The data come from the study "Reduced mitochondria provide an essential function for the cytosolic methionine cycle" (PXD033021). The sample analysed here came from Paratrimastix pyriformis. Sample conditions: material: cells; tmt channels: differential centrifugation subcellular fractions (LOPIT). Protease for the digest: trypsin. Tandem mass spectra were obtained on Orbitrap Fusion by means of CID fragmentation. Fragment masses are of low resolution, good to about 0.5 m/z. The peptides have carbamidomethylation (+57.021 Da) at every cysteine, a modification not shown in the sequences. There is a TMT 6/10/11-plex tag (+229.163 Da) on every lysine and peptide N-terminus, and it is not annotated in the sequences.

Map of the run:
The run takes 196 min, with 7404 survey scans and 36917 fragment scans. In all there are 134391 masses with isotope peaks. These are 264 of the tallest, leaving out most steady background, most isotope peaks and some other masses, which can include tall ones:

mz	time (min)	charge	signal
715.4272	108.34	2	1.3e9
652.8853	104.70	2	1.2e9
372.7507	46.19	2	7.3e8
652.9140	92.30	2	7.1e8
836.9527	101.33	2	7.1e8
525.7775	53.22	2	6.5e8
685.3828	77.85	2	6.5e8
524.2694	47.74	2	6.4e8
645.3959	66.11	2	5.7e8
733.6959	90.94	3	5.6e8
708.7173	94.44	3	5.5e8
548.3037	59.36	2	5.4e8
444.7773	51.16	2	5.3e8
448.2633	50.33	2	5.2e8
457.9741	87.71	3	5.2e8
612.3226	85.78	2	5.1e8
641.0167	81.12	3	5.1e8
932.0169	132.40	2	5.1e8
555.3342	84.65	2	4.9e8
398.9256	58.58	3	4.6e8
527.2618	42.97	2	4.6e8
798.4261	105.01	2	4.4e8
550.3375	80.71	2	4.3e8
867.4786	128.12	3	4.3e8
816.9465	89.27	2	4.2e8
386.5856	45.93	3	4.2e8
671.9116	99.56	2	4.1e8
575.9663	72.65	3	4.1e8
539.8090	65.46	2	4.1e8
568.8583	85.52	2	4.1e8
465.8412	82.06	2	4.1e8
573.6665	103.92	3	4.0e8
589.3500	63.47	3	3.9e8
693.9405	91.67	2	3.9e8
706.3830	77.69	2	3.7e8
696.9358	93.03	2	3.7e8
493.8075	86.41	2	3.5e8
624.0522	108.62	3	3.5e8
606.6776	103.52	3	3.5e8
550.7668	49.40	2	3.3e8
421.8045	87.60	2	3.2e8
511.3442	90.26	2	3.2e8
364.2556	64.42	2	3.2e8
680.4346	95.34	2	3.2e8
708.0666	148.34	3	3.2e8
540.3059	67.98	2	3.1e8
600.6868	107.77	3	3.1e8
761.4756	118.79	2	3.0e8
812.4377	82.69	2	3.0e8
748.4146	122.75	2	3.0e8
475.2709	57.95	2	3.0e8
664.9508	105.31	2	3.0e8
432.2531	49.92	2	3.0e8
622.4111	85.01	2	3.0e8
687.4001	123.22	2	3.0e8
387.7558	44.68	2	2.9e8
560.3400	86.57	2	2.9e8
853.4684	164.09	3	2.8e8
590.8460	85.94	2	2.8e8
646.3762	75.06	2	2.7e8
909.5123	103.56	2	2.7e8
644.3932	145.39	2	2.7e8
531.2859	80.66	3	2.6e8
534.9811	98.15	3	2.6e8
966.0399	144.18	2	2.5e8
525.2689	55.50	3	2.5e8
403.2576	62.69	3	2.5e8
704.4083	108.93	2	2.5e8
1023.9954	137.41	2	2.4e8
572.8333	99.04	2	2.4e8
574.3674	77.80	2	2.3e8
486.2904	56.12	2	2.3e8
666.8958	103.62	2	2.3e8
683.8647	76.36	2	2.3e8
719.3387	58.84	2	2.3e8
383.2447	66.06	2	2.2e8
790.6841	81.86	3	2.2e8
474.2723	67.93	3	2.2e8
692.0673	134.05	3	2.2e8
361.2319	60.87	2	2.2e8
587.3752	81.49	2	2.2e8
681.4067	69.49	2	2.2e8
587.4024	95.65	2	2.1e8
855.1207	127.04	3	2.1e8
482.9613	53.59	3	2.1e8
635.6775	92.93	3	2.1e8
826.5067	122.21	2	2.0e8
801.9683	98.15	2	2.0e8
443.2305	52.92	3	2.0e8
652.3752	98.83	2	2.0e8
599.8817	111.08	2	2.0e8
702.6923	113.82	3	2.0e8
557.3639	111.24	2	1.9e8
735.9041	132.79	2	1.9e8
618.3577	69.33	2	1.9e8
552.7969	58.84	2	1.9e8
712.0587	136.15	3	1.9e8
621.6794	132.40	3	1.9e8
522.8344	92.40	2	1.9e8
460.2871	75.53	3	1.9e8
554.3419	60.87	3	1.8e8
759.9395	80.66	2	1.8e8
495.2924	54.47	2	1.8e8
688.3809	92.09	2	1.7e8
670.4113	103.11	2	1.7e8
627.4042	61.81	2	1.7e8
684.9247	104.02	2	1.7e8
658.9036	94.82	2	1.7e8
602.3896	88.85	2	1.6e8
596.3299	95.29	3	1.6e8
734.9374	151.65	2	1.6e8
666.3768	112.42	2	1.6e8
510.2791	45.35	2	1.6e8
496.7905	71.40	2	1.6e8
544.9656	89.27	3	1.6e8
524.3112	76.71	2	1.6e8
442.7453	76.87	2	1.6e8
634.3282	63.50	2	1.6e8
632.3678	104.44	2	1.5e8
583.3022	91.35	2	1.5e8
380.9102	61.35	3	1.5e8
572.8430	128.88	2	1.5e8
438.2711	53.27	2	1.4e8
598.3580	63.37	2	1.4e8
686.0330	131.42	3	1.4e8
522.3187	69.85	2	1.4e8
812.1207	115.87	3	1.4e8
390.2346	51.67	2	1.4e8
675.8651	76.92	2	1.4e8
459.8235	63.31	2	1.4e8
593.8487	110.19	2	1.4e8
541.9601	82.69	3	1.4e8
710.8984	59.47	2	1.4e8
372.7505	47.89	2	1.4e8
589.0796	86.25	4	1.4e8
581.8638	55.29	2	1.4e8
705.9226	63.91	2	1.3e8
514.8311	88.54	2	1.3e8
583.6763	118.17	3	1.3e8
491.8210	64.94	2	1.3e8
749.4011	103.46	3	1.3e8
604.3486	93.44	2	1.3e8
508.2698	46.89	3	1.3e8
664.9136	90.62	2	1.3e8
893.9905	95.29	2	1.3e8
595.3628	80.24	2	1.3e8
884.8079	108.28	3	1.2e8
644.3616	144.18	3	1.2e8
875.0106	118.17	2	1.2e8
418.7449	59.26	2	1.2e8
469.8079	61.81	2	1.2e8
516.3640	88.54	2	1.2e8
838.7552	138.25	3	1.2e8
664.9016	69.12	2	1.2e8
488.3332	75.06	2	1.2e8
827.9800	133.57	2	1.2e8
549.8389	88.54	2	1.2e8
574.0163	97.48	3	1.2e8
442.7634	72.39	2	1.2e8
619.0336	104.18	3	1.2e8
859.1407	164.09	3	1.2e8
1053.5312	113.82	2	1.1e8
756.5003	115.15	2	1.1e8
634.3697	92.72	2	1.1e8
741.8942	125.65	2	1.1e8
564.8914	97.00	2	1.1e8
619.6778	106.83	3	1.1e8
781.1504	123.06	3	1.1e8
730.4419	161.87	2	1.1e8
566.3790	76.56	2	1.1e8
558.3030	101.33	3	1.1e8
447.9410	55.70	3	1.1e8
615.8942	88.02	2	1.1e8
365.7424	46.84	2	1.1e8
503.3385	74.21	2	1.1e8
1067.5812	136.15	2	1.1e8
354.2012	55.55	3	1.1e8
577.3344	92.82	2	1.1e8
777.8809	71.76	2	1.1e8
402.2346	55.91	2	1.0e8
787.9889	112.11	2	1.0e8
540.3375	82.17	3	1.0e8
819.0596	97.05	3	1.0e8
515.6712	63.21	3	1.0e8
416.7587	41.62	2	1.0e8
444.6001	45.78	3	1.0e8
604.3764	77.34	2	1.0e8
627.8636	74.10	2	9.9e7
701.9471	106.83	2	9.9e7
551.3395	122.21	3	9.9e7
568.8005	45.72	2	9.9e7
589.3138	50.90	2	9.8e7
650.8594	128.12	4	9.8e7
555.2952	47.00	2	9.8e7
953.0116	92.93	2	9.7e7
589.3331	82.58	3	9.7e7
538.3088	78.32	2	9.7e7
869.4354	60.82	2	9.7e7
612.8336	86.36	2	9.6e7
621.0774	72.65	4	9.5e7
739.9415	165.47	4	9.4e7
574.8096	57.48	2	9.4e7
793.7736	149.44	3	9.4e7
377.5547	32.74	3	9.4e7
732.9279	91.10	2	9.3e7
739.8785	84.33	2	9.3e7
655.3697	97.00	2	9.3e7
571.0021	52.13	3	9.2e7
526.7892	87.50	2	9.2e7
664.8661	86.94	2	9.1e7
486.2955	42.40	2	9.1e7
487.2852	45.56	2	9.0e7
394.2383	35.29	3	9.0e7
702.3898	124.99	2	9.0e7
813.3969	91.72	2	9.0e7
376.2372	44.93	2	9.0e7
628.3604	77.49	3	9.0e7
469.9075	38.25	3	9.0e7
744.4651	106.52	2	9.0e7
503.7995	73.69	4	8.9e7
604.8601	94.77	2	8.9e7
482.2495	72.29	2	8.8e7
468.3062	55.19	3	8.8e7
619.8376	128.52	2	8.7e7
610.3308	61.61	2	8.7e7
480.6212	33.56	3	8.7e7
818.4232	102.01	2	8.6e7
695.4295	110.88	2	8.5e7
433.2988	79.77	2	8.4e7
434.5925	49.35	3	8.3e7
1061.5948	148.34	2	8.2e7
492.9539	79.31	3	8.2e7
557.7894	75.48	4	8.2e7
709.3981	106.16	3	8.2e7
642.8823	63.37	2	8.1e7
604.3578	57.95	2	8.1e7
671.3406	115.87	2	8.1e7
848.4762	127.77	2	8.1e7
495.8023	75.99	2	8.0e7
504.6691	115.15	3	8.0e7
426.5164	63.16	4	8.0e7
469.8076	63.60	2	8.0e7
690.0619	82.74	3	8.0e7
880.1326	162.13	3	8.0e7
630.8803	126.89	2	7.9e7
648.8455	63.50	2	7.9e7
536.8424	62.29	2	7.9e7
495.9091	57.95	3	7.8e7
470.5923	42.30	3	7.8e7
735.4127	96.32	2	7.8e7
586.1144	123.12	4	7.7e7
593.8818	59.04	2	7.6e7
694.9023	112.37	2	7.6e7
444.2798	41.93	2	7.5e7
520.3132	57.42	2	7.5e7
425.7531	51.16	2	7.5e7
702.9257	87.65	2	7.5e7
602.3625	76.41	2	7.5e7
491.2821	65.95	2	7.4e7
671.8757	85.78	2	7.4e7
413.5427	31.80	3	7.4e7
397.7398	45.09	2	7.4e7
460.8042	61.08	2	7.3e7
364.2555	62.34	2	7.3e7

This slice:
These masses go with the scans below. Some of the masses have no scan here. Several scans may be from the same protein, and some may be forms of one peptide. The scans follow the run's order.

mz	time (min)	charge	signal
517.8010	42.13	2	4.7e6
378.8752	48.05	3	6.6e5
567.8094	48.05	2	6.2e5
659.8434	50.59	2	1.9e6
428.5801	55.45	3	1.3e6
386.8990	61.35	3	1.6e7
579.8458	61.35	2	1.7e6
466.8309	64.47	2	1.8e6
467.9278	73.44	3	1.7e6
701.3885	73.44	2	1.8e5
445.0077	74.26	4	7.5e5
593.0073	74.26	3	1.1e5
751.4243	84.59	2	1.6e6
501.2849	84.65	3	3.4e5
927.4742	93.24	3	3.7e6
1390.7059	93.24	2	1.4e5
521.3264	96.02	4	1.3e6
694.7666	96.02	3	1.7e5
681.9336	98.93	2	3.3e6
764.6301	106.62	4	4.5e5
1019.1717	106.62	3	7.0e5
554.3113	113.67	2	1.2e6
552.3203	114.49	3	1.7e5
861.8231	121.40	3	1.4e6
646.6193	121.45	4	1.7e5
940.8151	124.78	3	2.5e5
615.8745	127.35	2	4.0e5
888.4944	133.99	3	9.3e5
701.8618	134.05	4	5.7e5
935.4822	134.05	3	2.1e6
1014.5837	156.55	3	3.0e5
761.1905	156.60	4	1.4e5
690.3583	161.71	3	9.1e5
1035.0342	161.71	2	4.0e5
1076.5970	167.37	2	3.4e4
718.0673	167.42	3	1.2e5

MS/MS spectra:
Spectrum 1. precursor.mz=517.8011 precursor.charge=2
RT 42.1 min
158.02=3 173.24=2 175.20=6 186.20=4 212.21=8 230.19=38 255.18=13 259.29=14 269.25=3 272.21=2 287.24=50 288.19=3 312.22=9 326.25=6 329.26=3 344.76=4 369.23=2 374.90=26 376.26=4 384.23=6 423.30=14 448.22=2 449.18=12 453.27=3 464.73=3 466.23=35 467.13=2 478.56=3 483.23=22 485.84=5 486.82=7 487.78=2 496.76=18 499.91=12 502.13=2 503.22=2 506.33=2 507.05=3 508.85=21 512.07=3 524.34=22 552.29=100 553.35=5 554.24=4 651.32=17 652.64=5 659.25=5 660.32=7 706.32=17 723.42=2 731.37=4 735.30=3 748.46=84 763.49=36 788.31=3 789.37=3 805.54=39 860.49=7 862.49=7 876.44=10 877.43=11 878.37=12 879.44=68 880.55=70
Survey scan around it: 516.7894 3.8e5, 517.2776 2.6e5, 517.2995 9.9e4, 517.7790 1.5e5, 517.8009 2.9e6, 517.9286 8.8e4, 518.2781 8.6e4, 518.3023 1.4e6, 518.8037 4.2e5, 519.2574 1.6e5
Fragment matches:
- 175.20: y1
- 272.21: y2
- 329.26: y3
- 483.23: y5
- 651.32: y7
- 748.46: y8
- 374.90: y8++
- 287.24: b1
- 384.23: b2
- 552.29: b4
- 706.32: b6
- 763.49: b7
- 860.49: b8
- 158.02: y1-NH3
- 255.18: y2-NH3
- 312.22: y3-NH3
- 369.23: y4-NH3
- 731.37: y8-NH3
- 259.29: a1
- 453.27: a3
- 524.34: a4
- 508.85: parent-H2O++
- 553.35: b4 M+1
Possible identities:
1) GPPAPGGPR (99%)
Protein: Small nuclear ribonucleoprotein Sm D3 (PAPYR_3121, A0ABQ8UPX6)

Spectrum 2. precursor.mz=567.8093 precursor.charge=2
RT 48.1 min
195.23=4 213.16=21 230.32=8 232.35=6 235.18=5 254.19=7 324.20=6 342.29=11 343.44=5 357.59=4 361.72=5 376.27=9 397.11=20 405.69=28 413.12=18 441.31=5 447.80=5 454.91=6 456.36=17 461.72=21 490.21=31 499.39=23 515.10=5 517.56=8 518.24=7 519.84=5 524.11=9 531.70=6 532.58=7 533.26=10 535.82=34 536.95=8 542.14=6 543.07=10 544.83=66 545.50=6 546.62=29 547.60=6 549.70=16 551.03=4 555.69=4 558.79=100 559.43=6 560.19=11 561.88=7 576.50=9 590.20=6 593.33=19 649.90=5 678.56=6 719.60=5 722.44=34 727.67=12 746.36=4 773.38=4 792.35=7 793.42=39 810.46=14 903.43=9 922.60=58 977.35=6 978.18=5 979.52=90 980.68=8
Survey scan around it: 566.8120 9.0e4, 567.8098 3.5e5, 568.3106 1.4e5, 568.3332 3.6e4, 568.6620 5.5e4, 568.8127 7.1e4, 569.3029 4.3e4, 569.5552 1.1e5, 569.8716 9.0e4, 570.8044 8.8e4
Fragment matches:
- 213.16: y2
- 342.29: y3
- 413.12: y4
- 542.14: y5
- 792.35: y7
- 456.36: b2
- 593.33: b3
- 722.44: b4
- 793.42: b5
- 922.60: b6
- 461.72: b6++
- 979.52: b7
- 490.21: b7++
- 324.20: y3-H2O
- 397.11: y7++ or b5++
- 558.79: parent-H2O++
- 980.68: b7 M+1
Possible identities:
1) LLHEAEGH (99%)
Protein: Small nuclear ribonucleoprotein Sm D3 (PAPYR_3121, A0ABQ8UPX6)

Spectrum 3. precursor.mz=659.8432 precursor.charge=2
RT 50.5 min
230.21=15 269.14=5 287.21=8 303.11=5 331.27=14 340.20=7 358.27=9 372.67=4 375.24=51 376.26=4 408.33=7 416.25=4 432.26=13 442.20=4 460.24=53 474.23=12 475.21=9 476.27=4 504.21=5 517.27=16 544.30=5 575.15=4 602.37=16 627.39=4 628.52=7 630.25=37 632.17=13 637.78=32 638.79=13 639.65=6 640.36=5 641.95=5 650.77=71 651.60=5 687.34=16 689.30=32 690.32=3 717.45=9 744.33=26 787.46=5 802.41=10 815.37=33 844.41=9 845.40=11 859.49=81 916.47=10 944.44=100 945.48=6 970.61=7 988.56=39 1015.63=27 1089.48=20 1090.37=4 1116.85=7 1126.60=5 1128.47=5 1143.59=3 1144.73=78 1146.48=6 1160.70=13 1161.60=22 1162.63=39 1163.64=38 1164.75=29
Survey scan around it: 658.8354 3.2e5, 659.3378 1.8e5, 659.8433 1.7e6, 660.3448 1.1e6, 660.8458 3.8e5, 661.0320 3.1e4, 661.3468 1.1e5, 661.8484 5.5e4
Fragment matches:
- 375.24: y3
- 504.21: y4
- 575.15: y5
- 632.17: y6
- 689.30: y7
- 802.41: y8
- 859.49: y9
- 988.56: y10
- 331.27: b1
- 460.24: b2
- 517.27: b3
- 630.25: b4
- 687.34: b5
- 744.33: b6
- 815.37: b7
- 944.44: b8
- 1015.63: b9
- 1144.73: b10
- 287.21: y2-NH3
- 358.27: y3-NH3
- 442.20: b2-H2O
- 1126.60: b10-H2O
- 303.11: a1
- 432.26: a2
- 602.37: a4
- 787.46: a7
- 916.47: a8
- 650.77: parent-H2O++
- 376.26: y3 M+1
- 690.32: y7 M+1
- 945.48: b8 M+1
Possible identities:
1) TEGLGGAEAER (99%)
Protein: Uncharacterized protein (PAPYR_8634, A0ABQ8UA62)

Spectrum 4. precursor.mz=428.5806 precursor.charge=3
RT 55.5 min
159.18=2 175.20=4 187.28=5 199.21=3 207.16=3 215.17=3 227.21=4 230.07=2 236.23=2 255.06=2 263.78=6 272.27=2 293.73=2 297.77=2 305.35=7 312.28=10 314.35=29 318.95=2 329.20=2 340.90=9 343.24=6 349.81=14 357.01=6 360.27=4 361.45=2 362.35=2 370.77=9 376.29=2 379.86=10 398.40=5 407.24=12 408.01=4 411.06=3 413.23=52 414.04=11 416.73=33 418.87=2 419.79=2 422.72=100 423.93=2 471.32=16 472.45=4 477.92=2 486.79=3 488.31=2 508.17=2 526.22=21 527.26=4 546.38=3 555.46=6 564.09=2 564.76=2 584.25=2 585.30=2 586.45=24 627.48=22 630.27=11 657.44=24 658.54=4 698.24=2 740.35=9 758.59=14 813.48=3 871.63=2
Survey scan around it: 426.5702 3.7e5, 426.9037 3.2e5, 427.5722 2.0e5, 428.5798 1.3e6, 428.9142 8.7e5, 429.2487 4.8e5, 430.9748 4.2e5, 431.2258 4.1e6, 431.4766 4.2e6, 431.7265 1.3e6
Fragment matches:
- 175.20: y1
- 312.28: y2
- 413.23: y3
- 526.22: y4
- 263.78: y4++
- 627.48: y5
- 314.35: y5++
- 349.81: y6++
- 813.48: y7
- 407.24: y7++
- 343.24: b1
- 586.45: b3
- 657.44: b4
- 758.59: b5
- 379.86: b5++
- 871.63: b6
- 555.46: b8++
- 340.90: y6-H2O++
- 370.77: b5-H2O++
- 471.32: b2 or y8++
- 422.72: parent-H2O+++
- 414.04: y3 M+1
- 527.26: y4 M+1
- 658.54: b4 M+1
Possible identities:
1) LQN[Deamidated]ATLTHR (95%)
Protein: Small nuclear ribonucleoprotein Sm D3 (PAPYR_3121, A0ABQ8UPX6)

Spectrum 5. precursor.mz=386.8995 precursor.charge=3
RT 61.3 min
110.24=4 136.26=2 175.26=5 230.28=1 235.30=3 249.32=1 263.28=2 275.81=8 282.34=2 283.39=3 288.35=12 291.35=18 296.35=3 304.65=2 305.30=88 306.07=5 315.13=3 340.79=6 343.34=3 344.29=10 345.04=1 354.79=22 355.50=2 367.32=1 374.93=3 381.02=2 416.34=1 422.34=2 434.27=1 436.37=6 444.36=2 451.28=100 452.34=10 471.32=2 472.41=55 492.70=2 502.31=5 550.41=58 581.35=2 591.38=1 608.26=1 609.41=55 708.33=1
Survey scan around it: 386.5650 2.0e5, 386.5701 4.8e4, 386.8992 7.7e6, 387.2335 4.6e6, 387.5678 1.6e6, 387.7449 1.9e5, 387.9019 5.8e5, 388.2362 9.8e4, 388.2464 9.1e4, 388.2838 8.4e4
Fragment matches:
- 175.26: y1
- 288.35: y2
- 451.28: y3
- 550.41: y4
- 275.81: y4++
- 344.29: y5++
- 343.34: b1
- 472.41: b2
- 609.41: b3
- 305.30: b3++
- 354.79: b4++
- 436.37: b5++
- 381.02: parent-H2O+++
- 110.24: immonium H
- 452.34: y3 M+1
Possible identities:
1) LEHVYIR (99%)
Protein: Small nuclear ribonucleoprotein Sm D3 (PAPYR_3121, A0ABQ8UPX6)

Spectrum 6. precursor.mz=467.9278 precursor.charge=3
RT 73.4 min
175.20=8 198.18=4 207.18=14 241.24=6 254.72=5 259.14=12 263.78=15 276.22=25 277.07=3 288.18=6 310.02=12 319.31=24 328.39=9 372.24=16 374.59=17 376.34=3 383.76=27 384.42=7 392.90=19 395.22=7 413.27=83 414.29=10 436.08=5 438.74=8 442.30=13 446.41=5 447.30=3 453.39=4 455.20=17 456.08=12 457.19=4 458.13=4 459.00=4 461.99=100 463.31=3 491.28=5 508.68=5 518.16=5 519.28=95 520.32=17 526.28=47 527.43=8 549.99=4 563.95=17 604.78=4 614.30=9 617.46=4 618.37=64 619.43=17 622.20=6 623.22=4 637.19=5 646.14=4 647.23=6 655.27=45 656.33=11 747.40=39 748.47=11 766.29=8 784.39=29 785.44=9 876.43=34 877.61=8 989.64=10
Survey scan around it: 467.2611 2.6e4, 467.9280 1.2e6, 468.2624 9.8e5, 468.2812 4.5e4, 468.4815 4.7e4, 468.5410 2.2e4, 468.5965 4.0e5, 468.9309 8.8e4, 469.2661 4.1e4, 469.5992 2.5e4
Fragment matches:
- 175.20: y1
- 276.22: y2
- 413.27: y3
- 207.18: y3++
- 526.28: y4
- 263.78: y4++
- 655.27: y5
- 328.39: y5++
- 784.39: y6
- 392.90: y6++
- 442.30: y7++
- 372.24: b2
- 519.28: b3
- 618.37: b4
- 747.40: b5
- 374.59: b5++
- 876.43: b6
- 438.74: b6++
- 989.64: b7
- 563.95: b8++
- 614.30: b9++
- 259.14: y2-NH3
- 395.22: y3-H2O
- 319.31: y5-H2O++
- 383.76: y6-H2O++
- 491.28: a3
- 461.99: parent-H2O+++
- 414.29: y3 M+1
- 520.32: b3 M+1
- 527.43: y4 M+1
- 619.43: b4 M+1
- 656.33: y5 M+1
- 748.47: b5 M+1
- 785.44: y6 M+1
- 877.61: b6 M+1
Possible identities:
1) AAFVEELHTR (99%)
Protein: Maltase (PAPYR_2976, A0ABQ8UVG1)

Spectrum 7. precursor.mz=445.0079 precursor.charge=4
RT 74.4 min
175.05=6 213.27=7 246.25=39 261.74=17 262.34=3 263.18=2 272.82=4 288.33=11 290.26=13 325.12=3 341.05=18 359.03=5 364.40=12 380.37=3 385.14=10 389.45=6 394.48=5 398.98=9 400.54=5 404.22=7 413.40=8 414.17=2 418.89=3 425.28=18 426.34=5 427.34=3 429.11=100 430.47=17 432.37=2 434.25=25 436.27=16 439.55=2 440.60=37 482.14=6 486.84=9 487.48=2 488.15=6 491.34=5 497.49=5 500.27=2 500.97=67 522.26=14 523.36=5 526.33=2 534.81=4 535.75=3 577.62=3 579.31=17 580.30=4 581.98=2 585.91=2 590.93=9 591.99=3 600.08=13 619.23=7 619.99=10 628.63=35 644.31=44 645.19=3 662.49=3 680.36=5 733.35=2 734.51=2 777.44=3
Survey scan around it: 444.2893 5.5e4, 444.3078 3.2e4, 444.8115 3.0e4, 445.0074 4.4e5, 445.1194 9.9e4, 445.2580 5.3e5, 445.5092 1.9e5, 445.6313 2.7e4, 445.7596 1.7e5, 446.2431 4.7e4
Fragment matches:
- 175.05: y1
- 288.33: y2
- 425.28: y3
- 522.26: y4
- 261.74: y4++
- 579.31: y5
- 290.26: y5++
- 680.36: y6
- 341.05: y6++
- 777.44: y7
- 364.40: b4++
- 500.97: b6++
- 600.08: b8++
- 628.63: b9++
- 440.60: parent-H2O++++
- 426.34: y3 M+1
- 523.36: y4 M+1
- 580.30: y5 M+1
Possible identities:
1) LRVECLPTGPHIR (99%)
Protein: Maltase (PAPYR_2976, A0ABQ8UVG1)

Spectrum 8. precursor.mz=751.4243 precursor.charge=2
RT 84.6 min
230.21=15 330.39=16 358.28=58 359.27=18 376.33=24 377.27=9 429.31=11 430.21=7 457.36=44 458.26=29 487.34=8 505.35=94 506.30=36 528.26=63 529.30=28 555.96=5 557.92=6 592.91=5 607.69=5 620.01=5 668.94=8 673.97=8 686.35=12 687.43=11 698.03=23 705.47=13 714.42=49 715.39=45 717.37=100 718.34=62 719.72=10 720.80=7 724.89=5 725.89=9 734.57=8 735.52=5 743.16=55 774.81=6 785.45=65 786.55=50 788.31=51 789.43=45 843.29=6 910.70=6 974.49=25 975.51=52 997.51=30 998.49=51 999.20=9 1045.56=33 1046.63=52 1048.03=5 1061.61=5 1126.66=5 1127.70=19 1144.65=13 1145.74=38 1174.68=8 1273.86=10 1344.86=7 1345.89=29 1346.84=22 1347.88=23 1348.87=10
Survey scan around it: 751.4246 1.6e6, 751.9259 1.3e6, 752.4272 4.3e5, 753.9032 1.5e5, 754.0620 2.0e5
Fragment matches:
- 376.33: y1
- 505.35: y2
- 717.37: y4
- 788.31: y5
- 974.49: y6
- 1045.56: y7
- 1144.65: y8
- 457.36: b2
- 528.26: b3
- 714.42: b4
- 785.45: b5
- 997.51: b7
- 487.34: y2-H2O
- 330.39: a1
- 429.31: a2
- 358.28: b1 or y1-H2O
- 506.30: y2 M+1
- 529.30: b3 M+1
Possible identities:
1) QVAWAPDEK (99%)
Protein: Clathrin heavy chain (PAPYR_3055, A0ABQ8UVL9)

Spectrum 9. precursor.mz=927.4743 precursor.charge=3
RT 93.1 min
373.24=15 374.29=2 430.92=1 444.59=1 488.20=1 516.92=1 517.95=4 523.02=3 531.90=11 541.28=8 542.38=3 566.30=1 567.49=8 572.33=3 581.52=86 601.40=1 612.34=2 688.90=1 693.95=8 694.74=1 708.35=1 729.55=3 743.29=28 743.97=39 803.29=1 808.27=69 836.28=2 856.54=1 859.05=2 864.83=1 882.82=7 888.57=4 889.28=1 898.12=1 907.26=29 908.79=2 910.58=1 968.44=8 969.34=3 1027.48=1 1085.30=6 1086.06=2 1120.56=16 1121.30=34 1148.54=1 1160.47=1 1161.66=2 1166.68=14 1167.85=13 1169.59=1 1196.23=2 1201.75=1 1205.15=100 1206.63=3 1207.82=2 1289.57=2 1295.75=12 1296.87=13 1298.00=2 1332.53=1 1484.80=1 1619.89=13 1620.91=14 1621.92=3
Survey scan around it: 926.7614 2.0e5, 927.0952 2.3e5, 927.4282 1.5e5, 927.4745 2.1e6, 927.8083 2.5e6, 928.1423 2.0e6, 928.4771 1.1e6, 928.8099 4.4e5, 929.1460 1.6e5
Fragment matches:
- 373.24: y4
- 541.28: y6
- 968.44: y11
- 1166.68: y13
- 1295.75: y14
- 1619.89: y17
- 888.57: b6
- 531.90: b8++
- 1161.66: b9
- 581.52: b9++
- 693.95: b11++
- 743.29: b12++
- 808.27: b13++
- 907.26: b15++
- 1085.30: b19++
- 1120.56: b20++
- 1296.87: b24++
- 374.29: y4 M+1
- 542.38: y6 M+1
- 969.34: y11 M+1
- 1620.91: y17 M+1
Possible identities:
1) RQPGGYSSVPQVEPTPGSDAPAPSAV (99%)
Protein: Maltase (PAPYR_2976, A0ABQ8UVG1)

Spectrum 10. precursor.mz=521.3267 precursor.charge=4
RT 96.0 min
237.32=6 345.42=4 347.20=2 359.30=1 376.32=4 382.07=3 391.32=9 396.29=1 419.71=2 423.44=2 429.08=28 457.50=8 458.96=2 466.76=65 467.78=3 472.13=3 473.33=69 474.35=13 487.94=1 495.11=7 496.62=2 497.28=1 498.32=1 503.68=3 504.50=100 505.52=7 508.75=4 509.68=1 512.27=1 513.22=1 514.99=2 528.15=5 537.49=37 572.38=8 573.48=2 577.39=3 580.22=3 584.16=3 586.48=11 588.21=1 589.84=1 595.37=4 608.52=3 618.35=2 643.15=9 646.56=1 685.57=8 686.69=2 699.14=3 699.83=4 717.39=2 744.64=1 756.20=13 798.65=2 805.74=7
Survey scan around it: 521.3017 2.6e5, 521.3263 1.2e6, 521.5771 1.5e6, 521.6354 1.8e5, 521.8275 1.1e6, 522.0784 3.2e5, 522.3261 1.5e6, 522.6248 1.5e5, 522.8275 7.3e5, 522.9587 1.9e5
Fragment matches:
- 376.32: y1
- 473.33: y2
- 237.32: y2++
- 572.38: y3
- 685.57: y4
- 798.65: y5
- 595.37: b3
- 586.48: b9++
- 391.32: b9+++
- 643.15: b10++
- 429.08: b10+++
- 756.20: b12++
- 504.50: b12+++
- 805.74: b13++
- 537.49: b13+++
- 474.35: y2 M+1
- 573.48: y3 M+1
- 686.69: y4 M+1
Possible identities:
1) DIHPVAATHIILVPK (99%)
Protein: Glycerate kinase (PAPYR_6472, A0ABQ8UHR5)

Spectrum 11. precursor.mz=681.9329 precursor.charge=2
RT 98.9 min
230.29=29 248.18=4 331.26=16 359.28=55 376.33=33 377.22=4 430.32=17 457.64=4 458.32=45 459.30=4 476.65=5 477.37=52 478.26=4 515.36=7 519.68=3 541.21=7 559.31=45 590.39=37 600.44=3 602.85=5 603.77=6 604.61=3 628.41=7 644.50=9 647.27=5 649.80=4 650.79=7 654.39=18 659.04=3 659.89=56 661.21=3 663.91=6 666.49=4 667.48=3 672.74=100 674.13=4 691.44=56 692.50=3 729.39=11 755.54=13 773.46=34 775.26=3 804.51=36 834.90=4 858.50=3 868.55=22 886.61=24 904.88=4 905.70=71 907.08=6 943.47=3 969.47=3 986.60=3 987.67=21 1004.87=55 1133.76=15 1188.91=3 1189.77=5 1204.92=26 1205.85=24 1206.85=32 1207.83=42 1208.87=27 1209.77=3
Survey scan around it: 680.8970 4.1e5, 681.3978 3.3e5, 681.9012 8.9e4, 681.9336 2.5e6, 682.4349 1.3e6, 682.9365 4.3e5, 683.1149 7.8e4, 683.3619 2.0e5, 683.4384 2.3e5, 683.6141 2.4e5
Fragment matches:
- 376.33: y1
- 477.37: y2
- 590.39: y3
- 691.44: y4
- 804.51: y5
- 905.70: y6
- 1004.87: y7
- 359.28: b1
- 458.32: b2
- 559.31: b3
- 773.46: b5
- 886.61: b6
- 987.67: b7
- 986.60: y7-H2O
- 654.39: b4-H2O
- 755.54: b5-H2O
- 868.55: b6-H2O
- 331.26: a1
- 430.32: a2
- 644.50: a4
- 672.74: parent-H2O++
- 377.22: y1 M+1
- 478.26: y2 M+1
- 692.50: y4 M+1
Possible identities:
1) EVTLTLTK (99%)
Protein: CS domain-containing protein (PAPYR_6493, A0ABQ8UF96)

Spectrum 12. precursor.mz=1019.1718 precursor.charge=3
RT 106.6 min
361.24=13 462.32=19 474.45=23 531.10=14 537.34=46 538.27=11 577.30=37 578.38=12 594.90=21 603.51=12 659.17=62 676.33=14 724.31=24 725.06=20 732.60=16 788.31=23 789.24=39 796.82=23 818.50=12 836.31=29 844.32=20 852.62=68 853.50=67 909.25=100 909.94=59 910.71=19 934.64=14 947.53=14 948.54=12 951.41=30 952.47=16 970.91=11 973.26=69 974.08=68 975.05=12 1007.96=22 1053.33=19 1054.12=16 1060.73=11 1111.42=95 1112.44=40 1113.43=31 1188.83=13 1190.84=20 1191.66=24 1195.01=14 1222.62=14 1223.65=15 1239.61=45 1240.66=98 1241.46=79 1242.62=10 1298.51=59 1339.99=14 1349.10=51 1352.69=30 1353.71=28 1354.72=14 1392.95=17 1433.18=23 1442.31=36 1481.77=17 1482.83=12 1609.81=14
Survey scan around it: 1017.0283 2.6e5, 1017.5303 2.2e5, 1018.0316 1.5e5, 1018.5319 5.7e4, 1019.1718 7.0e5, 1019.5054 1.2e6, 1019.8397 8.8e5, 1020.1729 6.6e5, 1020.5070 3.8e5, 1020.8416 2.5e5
Fragment matches:
- 361.24: y3
- 462.32: y4
- 577.30: y5
- 676.33: y6
- 836.31: y7
- 951.41: y8
- 1111.42: y9
- 1239.61: y10
- 1352.69: y11
- 934.64: y15++
- 537.34: b3
- 818.50: b6
- 947.53: b7
- 474.45: b7++
- 1060.73: b8
- 531.10: b8++
- 1188.83: b9
- 594.90: b9++
- 659.17: b10++
- 724.31: b11++
- 788.31: b12++
- 852.62: b13++
- 909.25: b14++
- 973.26: b15++
- 1053.33: b16++
- 1190.84: b18++
- 538.27: b3 M+1
- 578.38: y5 M+1
- 952.47: y8 M+1
- 1112.44: y9 M+1
- 1353.71: y11 M+1
Possible identities:
1) AVHPALELQQMQQLQCDCVDTSVR (99%)
Protein: G domain-containing protein (PAPYR_1202, A0ABQ8UT84)

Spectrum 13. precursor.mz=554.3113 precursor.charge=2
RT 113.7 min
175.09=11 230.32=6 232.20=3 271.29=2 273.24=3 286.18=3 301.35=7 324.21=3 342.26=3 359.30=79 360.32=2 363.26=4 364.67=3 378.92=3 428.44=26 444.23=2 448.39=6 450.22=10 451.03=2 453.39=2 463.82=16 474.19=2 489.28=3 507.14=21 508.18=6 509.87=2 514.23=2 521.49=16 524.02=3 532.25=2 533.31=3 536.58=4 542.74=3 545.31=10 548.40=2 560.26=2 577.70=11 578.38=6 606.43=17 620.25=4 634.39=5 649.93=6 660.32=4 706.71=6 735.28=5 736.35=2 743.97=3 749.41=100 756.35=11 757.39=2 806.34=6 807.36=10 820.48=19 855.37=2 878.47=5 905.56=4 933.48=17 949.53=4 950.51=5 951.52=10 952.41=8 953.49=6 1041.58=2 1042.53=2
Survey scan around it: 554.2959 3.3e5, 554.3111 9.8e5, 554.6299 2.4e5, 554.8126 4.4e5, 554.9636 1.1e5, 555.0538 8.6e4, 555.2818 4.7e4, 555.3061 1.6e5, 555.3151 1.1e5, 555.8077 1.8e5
Fragment matches:
- 175.09: y1
- 359.30: y3
- 660.32: y5
- 807.36: y6
- 301.35: b1
- 448.39: b2
- 634.39: b3
- 749.41: b4
- 820.48: b5
- 933.48: b6
- 271.29: y2-NH3
- 342.26: y3-NH3
- 273.24: a1
- 606.43: a3
- 905.56: a6
- 545.31: parent-H2O++
- 360.32: y3 M+1
Possible identities:
1) AFWDALR (99%)
Protein: Uncharacterized protein (PAPYR_8634, A0ABQ8UA62)

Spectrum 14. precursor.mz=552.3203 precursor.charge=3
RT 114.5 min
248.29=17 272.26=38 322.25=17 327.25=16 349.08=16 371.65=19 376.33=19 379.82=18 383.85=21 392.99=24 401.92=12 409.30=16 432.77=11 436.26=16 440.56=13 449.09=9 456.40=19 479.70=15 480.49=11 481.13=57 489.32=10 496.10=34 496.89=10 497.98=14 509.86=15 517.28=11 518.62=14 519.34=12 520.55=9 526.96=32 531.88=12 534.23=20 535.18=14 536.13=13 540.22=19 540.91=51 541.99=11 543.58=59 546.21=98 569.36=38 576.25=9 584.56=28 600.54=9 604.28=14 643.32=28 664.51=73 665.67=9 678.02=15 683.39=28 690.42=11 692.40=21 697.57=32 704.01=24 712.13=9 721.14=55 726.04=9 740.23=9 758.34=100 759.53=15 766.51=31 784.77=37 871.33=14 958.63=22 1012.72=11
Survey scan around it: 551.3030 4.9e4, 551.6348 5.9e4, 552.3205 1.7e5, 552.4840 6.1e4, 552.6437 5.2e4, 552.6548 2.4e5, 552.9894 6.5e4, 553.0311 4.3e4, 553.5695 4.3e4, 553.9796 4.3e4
Fragment matches:
- 272.26: y2
- 409.30: y3
- 496.10: y4
- 643.32: y5
- 758.34: y6
- 379.82: y6++
- 871.33: y7
- 436.26: y7++
- 958.63: y8
- 479.70: y8++
- 543.58: y9++
- 600.54: y10++
- 456.40: b2
- 569.36: b3
- 697.57: b4
- 784.77: b5
- 1012.72: b7
- 692.40: b10++
- 766.51: b5-H2O
- 759.53: y6 M+1
Possible identities:
1) LILQSLDFSHPR (99%)
Protein: Glycerophosphodiesterase GDE1 (PAPYR_4997, A0ABQ8UIZ0)

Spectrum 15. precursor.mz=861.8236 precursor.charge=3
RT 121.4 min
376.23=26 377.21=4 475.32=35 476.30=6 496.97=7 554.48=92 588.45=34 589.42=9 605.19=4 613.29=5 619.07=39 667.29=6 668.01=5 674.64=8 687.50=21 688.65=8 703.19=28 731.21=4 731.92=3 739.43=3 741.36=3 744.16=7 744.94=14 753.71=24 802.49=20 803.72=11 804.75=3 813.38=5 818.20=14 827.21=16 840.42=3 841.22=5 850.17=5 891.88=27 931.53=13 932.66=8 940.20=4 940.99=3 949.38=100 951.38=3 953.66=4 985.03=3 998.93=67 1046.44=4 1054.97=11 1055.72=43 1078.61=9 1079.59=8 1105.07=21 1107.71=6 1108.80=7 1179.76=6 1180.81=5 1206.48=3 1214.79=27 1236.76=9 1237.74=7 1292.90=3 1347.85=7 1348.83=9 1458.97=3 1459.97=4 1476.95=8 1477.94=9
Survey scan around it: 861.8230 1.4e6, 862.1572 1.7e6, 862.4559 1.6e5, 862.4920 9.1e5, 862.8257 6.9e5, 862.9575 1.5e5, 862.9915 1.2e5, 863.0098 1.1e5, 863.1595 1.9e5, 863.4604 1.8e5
Fragment matches:
- 376.23: y1
- 475.32: y2
- 588.45: y3
- 687.50: y4
- 802.49: y5
- 931.53: y6
- 1078.61: y7
- 1179.76: y8
- 1347.85: y10
- 674.64: y10++
- 496.97: b4++
- 1107.71: b5
- 554.48: b5++
- 1236.76: b6
- 619.07: b6++
- 703.19: b8++
- 753.71: b9++
- 827.21: b10++
- 891.88: b11++
- 949.38: b12++
- 998.93: b13++
- 1054.97: b14++
- 1105.07: b15++
- 818.20: b10-H2O++
- 377.21: y1 M+1
- 476.30: y2 M+1
- 589.42: y3 M+1
- 688.65: y4 M+1
- 932.66: y6 M+1
- 1180.81: y8 M+1
- 1237.74: b6 M+1
Possible identities:
1) YKIEDEPATFEDVLVK (99%)
Protein: Glycerophosphodiesterase GDE1 (PAPYR_4997, A0ABQ8UIZ0)

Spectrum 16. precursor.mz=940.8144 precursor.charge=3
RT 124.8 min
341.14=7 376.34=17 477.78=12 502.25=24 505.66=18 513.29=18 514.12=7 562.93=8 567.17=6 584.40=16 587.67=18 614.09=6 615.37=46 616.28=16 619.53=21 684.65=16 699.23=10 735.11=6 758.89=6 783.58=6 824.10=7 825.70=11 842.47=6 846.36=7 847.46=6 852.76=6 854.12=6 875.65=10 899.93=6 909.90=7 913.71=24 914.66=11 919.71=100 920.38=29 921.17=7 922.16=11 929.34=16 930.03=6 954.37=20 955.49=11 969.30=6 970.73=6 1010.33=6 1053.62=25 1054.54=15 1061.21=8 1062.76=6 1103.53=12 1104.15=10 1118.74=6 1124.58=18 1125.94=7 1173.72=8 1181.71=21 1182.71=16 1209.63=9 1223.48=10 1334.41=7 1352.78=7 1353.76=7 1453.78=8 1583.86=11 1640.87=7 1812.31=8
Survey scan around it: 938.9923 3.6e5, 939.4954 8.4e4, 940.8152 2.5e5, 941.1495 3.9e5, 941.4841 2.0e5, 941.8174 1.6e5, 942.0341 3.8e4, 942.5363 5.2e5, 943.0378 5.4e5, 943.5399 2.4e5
Fragment matches:
- 376.34: y1
- 513.29: y2
- 584.40: y3
- 846.36: y5
- 1124.58: y7
- 562.93: y7++
- 619.53: y8++
- 1352.78: y9
- 1453.78: y10
- 1103.53: y16++
- 502.25: b3
- 615.37: b4
- 477.78: b7++
- 1053.62: b8
- 1181.71: b9
- 684.65: b10++
- 735.11: b11++
- 1583.86: b12
- 1223.48: b19++
- 875.65: y12-H2O++
- 783.58: b12-H2O++
- 514.12: y2 M+1
- 616.28: b4 M+1
- 1054.54: b8 M+1
- 1182.71: b9 M+1
- 1353.76: y9 M+1
Possible identities:
1) SANIPLEVQWTDIDYM[Oxidation]DAHK (99%)
Protein: Maltase (PAPYR_2976, A0ABQ8UVG1)

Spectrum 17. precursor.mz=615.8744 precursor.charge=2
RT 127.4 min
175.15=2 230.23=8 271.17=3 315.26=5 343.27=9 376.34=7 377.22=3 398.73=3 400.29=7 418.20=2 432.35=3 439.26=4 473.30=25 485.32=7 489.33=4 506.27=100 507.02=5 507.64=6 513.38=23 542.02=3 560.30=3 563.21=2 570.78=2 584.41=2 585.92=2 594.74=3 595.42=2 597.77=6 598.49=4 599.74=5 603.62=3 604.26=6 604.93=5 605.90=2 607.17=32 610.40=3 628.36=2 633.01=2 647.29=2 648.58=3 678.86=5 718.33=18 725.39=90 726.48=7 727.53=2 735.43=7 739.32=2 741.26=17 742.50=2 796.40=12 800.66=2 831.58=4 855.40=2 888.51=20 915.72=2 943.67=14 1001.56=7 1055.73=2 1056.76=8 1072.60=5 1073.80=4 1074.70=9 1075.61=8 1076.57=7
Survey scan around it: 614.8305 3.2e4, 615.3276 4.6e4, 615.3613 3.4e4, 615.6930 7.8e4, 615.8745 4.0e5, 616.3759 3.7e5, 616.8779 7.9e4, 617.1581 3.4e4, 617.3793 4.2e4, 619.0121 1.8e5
Fragment matches:
- 175.15: y1
- 506.27: y4
- 718.33: y6
- 831.58: y7
- 888.51: y8
- 343.27: b1
- 400.29: b2
- 513.38: b3
- 610.40: b4
- 725.39: b5
- 796.40: b6
- 943.67: b7
- 1056.76: b8
- 271.17: y2-NH3
- 489.33: y4-NH3
- 604.26: y5-NH3
- 315.26: a1
- 485.32: a3
- 607.17: parent-H2O++
- 726.48: b5 M+1
Possible identities:
1) LGLPDAFLR (99%)
Protein: Uncharacterized protein (PAPYR_8634, A0ABQ8UA62)

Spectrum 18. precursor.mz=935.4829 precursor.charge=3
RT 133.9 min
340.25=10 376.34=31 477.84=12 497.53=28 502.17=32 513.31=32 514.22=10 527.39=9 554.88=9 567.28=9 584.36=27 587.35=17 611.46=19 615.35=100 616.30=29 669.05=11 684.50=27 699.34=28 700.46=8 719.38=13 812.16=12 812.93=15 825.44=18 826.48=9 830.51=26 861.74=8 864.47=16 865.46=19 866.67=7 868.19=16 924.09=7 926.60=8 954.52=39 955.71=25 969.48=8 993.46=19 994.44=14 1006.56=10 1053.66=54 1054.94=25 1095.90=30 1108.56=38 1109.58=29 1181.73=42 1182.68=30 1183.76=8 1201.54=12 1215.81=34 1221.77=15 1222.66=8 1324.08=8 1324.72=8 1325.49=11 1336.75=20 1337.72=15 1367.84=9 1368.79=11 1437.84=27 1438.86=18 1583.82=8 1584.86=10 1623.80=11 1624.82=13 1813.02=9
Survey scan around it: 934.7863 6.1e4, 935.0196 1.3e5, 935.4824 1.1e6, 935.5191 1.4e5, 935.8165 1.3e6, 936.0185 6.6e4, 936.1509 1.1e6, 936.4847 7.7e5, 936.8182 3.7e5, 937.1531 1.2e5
Against scan 16, the neutral mass is about 15.99 Da lighter. Shared peaks include that scan's b4, b7++, b9, b10++, b12, y1, y2 and y3. Shifted by that mass, divided by the ion's charge: scan 16's y5 to 830.51, y7 to 1108.56, y7++ to 554.88, y8++ to 611.46, y9 to 1336.75.
Fragment matches:
- 376.34: y1
- 513.31: y2
- 584.36: y3
- 699.34: y4
- 830.51: y5
- 993.46: y6
- 497.53: y6++
- 1108.56: y7
- 554.88: y7++
- 1221.77: y8
- 611.46: y8++
- 1336.75: y9
- 669.05: y9++
- 1437.84: y10
- 719.38: y10++
- 1623.80: y11
- 1095.90: y16++
- 502.17: b3
- 615.35: b4
- 825.44: b6
- 954.52: b7
- 477.84: b7++
- 527.39: b8++
- 1181.73: b9
- 1367.84: b10
- 684.50: b10++
- 1583.82: b12
- 567.28: y3-NH3
- 587.35: a4
- 1053.66: b8 or b16++
- 514.22: y2 M+1
- 616.30: b4 M+1
- 700.46: y4 M+1
- 826.48: b6 M+1
- 955.71: b7 M+1
- 994.44: y6 M+1
- 1109.58: y7 M+1
- 1182.68: b9 M+1
- 1222.66: y8 M+1
- 1337.72: y9 M+1
- 1438.86: y10 M+1
- 1584.86: b12 M+1
- 1624.82: y11 M+1
Possible identities:
1) SANIPLEVQWTDIDYMDAHK (99%)
Protein: Maltase (PAPYR_2976, A0ABQ8UVG1)

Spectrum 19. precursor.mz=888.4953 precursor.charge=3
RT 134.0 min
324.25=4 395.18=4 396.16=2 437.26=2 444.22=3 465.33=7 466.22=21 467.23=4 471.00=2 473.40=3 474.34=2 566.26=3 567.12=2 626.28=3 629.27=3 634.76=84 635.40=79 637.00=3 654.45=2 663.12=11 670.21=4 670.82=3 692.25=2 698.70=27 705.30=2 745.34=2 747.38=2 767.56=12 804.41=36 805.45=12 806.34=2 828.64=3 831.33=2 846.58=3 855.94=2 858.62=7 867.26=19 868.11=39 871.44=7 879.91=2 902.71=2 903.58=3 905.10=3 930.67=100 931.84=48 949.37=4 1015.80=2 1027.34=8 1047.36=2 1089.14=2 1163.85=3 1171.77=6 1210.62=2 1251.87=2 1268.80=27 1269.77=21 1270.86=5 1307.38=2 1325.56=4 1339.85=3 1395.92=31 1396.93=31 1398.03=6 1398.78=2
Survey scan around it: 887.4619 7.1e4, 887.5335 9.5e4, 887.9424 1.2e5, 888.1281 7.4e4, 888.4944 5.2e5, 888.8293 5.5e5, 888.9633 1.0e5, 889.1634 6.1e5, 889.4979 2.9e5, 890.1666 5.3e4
Fragment matches:
- 804.41: y5
- 903.58: y6
- 1171.77: y9
- 1268.80: y10
- 634.76: y10++
- 1339.85: y11
- 867.26: y15++
- 949.37: y16++
- 444.22: b2
- 654.45: b4
- 767.56: b5
- 663.12: b10++
- 1395.92: b11
- 698.70: b11++
- 902.71: a6
- 466.22: b6++ or b11+++
- 930.67: b6 or b16++
- 805.45: y5 M+1
- 1269.77: y10 M+1
- 1396.93: b11 M+1
Possible identities:
1) TIPLLYPPEAAPPGNVPDESK (99%)
Protein: G domain-containing protein (PAPYR_1202, A0ABQ8UT84)

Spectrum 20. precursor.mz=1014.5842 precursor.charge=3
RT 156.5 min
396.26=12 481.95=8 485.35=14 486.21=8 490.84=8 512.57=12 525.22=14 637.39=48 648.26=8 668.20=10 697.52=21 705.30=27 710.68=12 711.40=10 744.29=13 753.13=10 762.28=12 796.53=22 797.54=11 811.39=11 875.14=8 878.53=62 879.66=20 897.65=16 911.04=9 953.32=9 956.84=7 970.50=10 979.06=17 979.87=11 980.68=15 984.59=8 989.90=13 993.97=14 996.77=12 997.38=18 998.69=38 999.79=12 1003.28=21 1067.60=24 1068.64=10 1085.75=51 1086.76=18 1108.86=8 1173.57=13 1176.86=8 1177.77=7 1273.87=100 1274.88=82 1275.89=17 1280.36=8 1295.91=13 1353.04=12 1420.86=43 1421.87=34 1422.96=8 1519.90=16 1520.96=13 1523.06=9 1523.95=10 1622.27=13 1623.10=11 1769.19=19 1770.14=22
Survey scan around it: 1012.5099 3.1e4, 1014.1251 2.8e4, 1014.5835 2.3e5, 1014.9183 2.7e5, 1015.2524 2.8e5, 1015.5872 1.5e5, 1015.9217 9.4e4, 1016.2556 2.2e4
Fragment matches:
- 878.53: y8
- 1176.86: y11
- 1273.87: y12
- 637.39: y12++
- 1420.86: y13
- 1519.90: y14
- 979.06: y19++
- 1173.57: y23++
- 485.35: b3
- 697.52: b5
- 796.53: b6
- 897.65: b7
- 998.69: b8
- 1085.75: b9
- 1295.91: b11
- 1523.06: b14
- 762.28: b14++
- 1769.19: b16
- 980.68: b8-H2O
- 1067.60: b9-H2O
- 753.13: b14-H2O++
- 953.32: b18-H2O++
- 797.54: b6 M+1
- 999.79: b8 M+1
- 1068.64: b9-H2O M+1
- 1086.76: b9 M+1
- 1274.88: y12 M+1
- 1421.87: y13 M+1
- 1520.96: y14 M+1
- 1523.95: b14 M+1
- 1770.14: b16 M+1
Possible identities:
1) AALPDVTTSPIGGLVFPGLQPLGVSHLR (99%)
Protein: Uncharacterized protein (PAPYR_8634, A0ABQ8UA62)

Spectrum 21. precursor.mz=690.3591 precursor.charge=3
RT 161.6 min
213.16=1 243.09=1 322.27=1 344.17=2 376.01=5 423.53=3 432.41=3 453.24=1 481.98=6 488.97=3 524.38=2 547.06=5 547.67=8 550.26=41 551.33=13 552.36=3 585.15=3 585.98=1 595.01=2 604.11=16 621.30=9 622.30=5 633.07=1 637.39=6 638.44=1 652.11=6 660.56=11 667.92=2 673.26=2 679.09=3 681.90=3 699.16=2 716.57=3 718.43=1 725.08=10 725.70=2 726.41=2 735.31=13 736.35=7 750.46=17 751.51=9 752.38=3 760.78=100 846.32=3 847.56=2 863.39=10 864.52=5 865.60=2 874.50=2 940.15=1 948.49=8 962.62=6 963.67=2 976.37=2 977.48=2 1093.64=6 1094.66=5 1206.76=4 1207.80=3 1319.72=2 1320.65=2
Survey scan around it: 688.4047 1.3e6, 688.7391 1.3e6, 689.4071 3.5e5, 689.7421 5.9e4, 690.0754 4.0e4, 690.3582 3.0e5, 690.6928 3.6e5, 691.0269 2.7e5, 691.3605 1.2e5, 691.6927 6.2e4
Fragment matches:
- 550.26: y4
- 621.30: y5
- 735.31: y6
- 863.39: y7
- 432.41: y7++
- 488.97: y8++
- 1319.72: y11
- 660.56: y11++
- 637.39: b3
- 750.46: b4
- 962.62: b6
- 1093.64: b7
- 1206.76: b8
- 604.11: b8++
- 725.08: b10++
- 760.78: b11++
- 551.33: y4 M+1
- 638.44: b3 M+1
- 736.35: y6 M+1
- 751.51: b4 M+1
- 864.52: y7 M+1
- 963.67: b6 M+1
- 1094.66: b7 M+1
- 1207.80: b8 M+1
- 1320.65: y11 M+1
Possible identities:
1) FM[Oxidation]ILPDMLQNAPMFR (99%)
Protein: Small nuclear ribonucleoprotein Sm D3 (PAPYR_3121, A0ABQ8UPX6)

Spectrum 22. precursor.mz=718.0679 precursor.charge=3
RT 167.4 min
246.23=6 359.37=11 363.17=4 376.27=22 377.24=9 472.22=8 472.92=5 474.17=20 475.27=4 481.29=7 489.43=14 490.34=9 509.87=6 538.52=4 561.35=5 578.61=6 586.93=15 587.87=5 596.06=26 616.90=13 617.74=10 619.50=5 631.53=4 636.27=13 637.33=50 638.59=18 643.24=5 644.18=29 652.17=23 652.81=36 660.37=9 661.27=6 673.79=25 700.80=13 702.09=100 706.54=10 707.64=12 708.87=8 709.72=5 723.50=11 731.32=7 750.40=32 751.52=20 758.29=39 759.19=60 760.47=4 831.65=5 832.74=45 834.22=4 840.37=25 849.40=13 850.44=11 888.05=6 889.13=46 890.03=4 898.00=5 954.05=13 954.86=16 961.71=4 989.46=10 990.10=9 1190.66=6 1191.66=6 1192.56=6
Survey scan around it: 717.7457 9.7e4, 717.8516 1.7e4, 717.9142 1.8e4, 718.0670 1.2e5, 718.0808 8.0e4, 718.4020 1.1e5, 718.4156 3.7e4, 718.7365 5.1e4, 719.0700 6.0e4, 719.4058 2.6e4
Fragment matches:
- 246.23: y2
- 359.37: y3
- 474.17: y4
- 637.33: y5
- 750.40: y6
- 849.40: y7
- 561.35: b3
- 660.37: b4
- 731.32: b5
- 832.74: b6
- 961.71: b7
- 538.52: b9++
- 1190.66: b10
- 596.06: b10++
- 652.81: b11++
- 702.09: b12++
- 758.29: b13++
- 840.37: b14++
- 954.05: b16++
- 989.46: b17++
- 472.22: b2-H2O
- 586.93: b10-H2O++
- 475.27: y4 M+1
- 751.52: y6 M+1
Possible identities:
1) FLAVATEGGDLVLYDLAR (99%)
Protein: Clathrin heavy chain (PAPYR_3055, A0ABQ8UVL9)

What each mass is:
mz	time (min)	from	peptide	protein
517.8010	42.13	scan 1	GPPAPGGPR	Small nuclear ribonucleoprotein Sm D3 (A0ABQ8UPX6)
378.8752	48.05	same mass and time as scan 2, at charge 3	LLHEAEGH	Small nuclear ribonucleoprotein Sm D3 (A0ABQ8UPX6)
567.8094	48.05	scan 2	LLHEAEGH	Small nuclear ribonucleoprotein Sm D3 (A0ABQ8UPX6)
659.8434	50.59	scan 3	TEGLGGAEAER	Uncharacterized protein (A0ABQ8UA62)
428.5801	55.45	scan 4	LQN[Deamidated]ATLTHR	Small nuclear ribonucleoprotein Sm D3 (A0ABQ8UPX6)
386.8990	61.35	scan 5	LEHVYIR	Small nuclear ribonucleoprotein Sm D3 (A0ABQ8UPX6)
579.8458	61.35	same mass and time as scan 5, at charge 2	LEHVYIR	Small nuclear ribonucleoprotein Sm D3 (A0ABQ8UPX6)
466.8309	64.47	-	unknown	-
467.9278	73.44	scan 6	AAFVEELHTR	Maltase (A0ABQ8UVG1)
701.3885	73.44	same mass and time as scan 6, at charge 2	AAFVEELHTR	Maltase (A0ABQ8UVG1)
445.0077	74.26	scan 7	LRVECLPTGPHIR	Maltase (A0ABQ8UVG1)
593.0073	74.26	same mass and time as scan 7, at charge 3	LRVECLPTGPHIR	Maltase (A0ABQ8UVG1)
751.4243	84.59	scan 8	QVAWAPDEK	Clathrin heavy chain (A0ABQ8UVL9)
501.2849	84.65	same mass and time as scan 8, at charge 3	QVAWAPDEK	Clathrin heavy chain (A0ABQ8UVL9)
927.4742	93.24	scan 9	RQPGGYSSVPQVEPTPGSDAPAPSAV	Maltase (A0ABQ8UVG1)
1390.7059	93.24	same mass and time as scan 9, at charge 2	RQPGGYSSVPQVEPTPGSDAPAPSAV	Maltase (A0ABQ8UVG1)
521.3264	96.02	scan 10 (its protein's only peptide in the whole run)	DIHPVAATHIILVPK	Glycerate kinase (A0ABQ8UHR5) (rests on one peptide)
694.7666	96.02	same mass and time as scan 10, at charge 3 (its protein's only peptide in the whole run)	DIHPVAATHIILVPK	Glycerate kinase (A0ABQ8UHR5) (rests on one peptide)
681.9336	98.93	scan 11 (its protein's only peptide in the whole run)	EVTLTLTK	CS domain-containing protein (A0ABQ8UF96) (rests on one peptide)
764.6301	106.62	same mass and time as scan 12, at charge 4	AVHPALELQQMQQLQCDCVDTSVR	G domain-containing protein (A0ABQ8UT84)
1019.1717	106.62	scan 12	AVHPALELQQMQQLQCDCVDTSVR	G domain-containing protein (A0ABQ8UT84)
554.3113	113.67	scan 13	AFWDALR	Uncharacterized protein (A0ABQ8UA62)
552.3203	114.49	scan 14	LILQSLDFSHPR	Glycerophosphodiesterase GDE1 (A0ABQ8UIZ0)
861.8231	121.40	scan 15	YKIEDEPATFEDVLVK	Glycerophosphodiesterase GDE1 (A0ABQ8UIZ0)
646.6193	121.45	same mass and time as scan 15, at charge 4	YKIEDEPATFEDVLVK	Glycerophosphodiesterase GDE1 (A0ABQ8UIZ0)
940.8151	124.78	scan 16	SANIPLEVQWTDIDYM[Oxidation]DAHK	Maltase (A0ABQ8UVG1)
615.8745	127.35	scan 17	LGLPDAFLR	Uncharacterized protein (A0ABQ8UA62)
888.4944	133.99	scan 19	TIPLLYPPEAAPPGNVPDESK	G domain-containing protein (A0ABQ8UT84)
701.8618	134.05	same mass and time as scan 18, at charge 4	SANIPLEVQWTDIDYMDAHK	Maltase (A0ABQ8UVG1)
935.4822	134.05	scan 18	SANIPLEVQWTDIDYMDAHK	Maltase (A0ABQ8UVG1)
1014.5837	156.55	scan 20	AALPDVTTSPIGGLVFPGLQPLGVSHLR	Uncharacterized protein (A0ABQ8UA62)
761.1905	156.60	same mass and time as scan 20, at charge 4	AALPDVTTSPIGGLVFPGLQPLGVSHLR	Uncharacterized protein (A0ABQ8UA62)
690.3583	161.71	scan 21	FM[Oxidation]ILPDMLQNAPMFR	Small nuclear ribonucleoprotein Sm D3 (A0ABQ8UPX6)
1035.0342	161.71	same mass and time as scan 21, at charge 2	FM[Oxidation]ILPDMLQNAPMFR	Small nuclear ribonucleoprotein Sm D3 (A0ABQ8UPX6)
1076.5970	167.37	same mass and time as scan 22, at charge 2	FLAVATEGGDLVLYDLAR	Clathrin heavy chain (A0ABQ8UVL9)
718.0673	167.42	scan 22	FLAVATEGGDLVLYDLAR	Clathrin heavy chain (A0ABQ8UVL9)

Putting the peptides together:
- Scans 1, 2, 4, 5 and 21: 5 peptides of Small nuclear ribonucleoprotein Sm D3 (PAPYR_3121, A0ABQ8UPX6). These scans cover residues 9-16, 43-51, 58-64, 70-84 and 120-128 of its 128 residues.
- Scans 3, 13, 17 and 20: 4 peptides of Uncharacterized protein (PAPYR_8634, A0ABQ8UA62). These scans cover residues 126-132, 189-216, 504-512 and 883-893 of its 911 residues.
- Scans 6, 7, 9, 16 and 18: 4 peptides of Maltase (PAPYR_2976, A0ABQ8UVG1). These scans cover residues 59-71, 293-312, 327-336 and 901-926 of its 926 residues.
- Scans 8 and 22: 2 peptides of Clathrin heavy chain (PAPYR_3055, A0ABQ8UVL9). These scans cover residues 500-517 and 552-560 of its 580 residues.
- Scans 12 and 19: 2 peptides of G domain-containing protein (PAPYR_1202, A0ABQ8UT84). These scans cover residues 77-97 and 151-174 of its 209 residues.
- Scans 14 and 15: 2 peptides of Glycerophosphodiesterase GDE1 (PAPYR_4997, A0ABQ8UIZ0). These scans cover residues 124-135 and 498-513 of its 719 residues.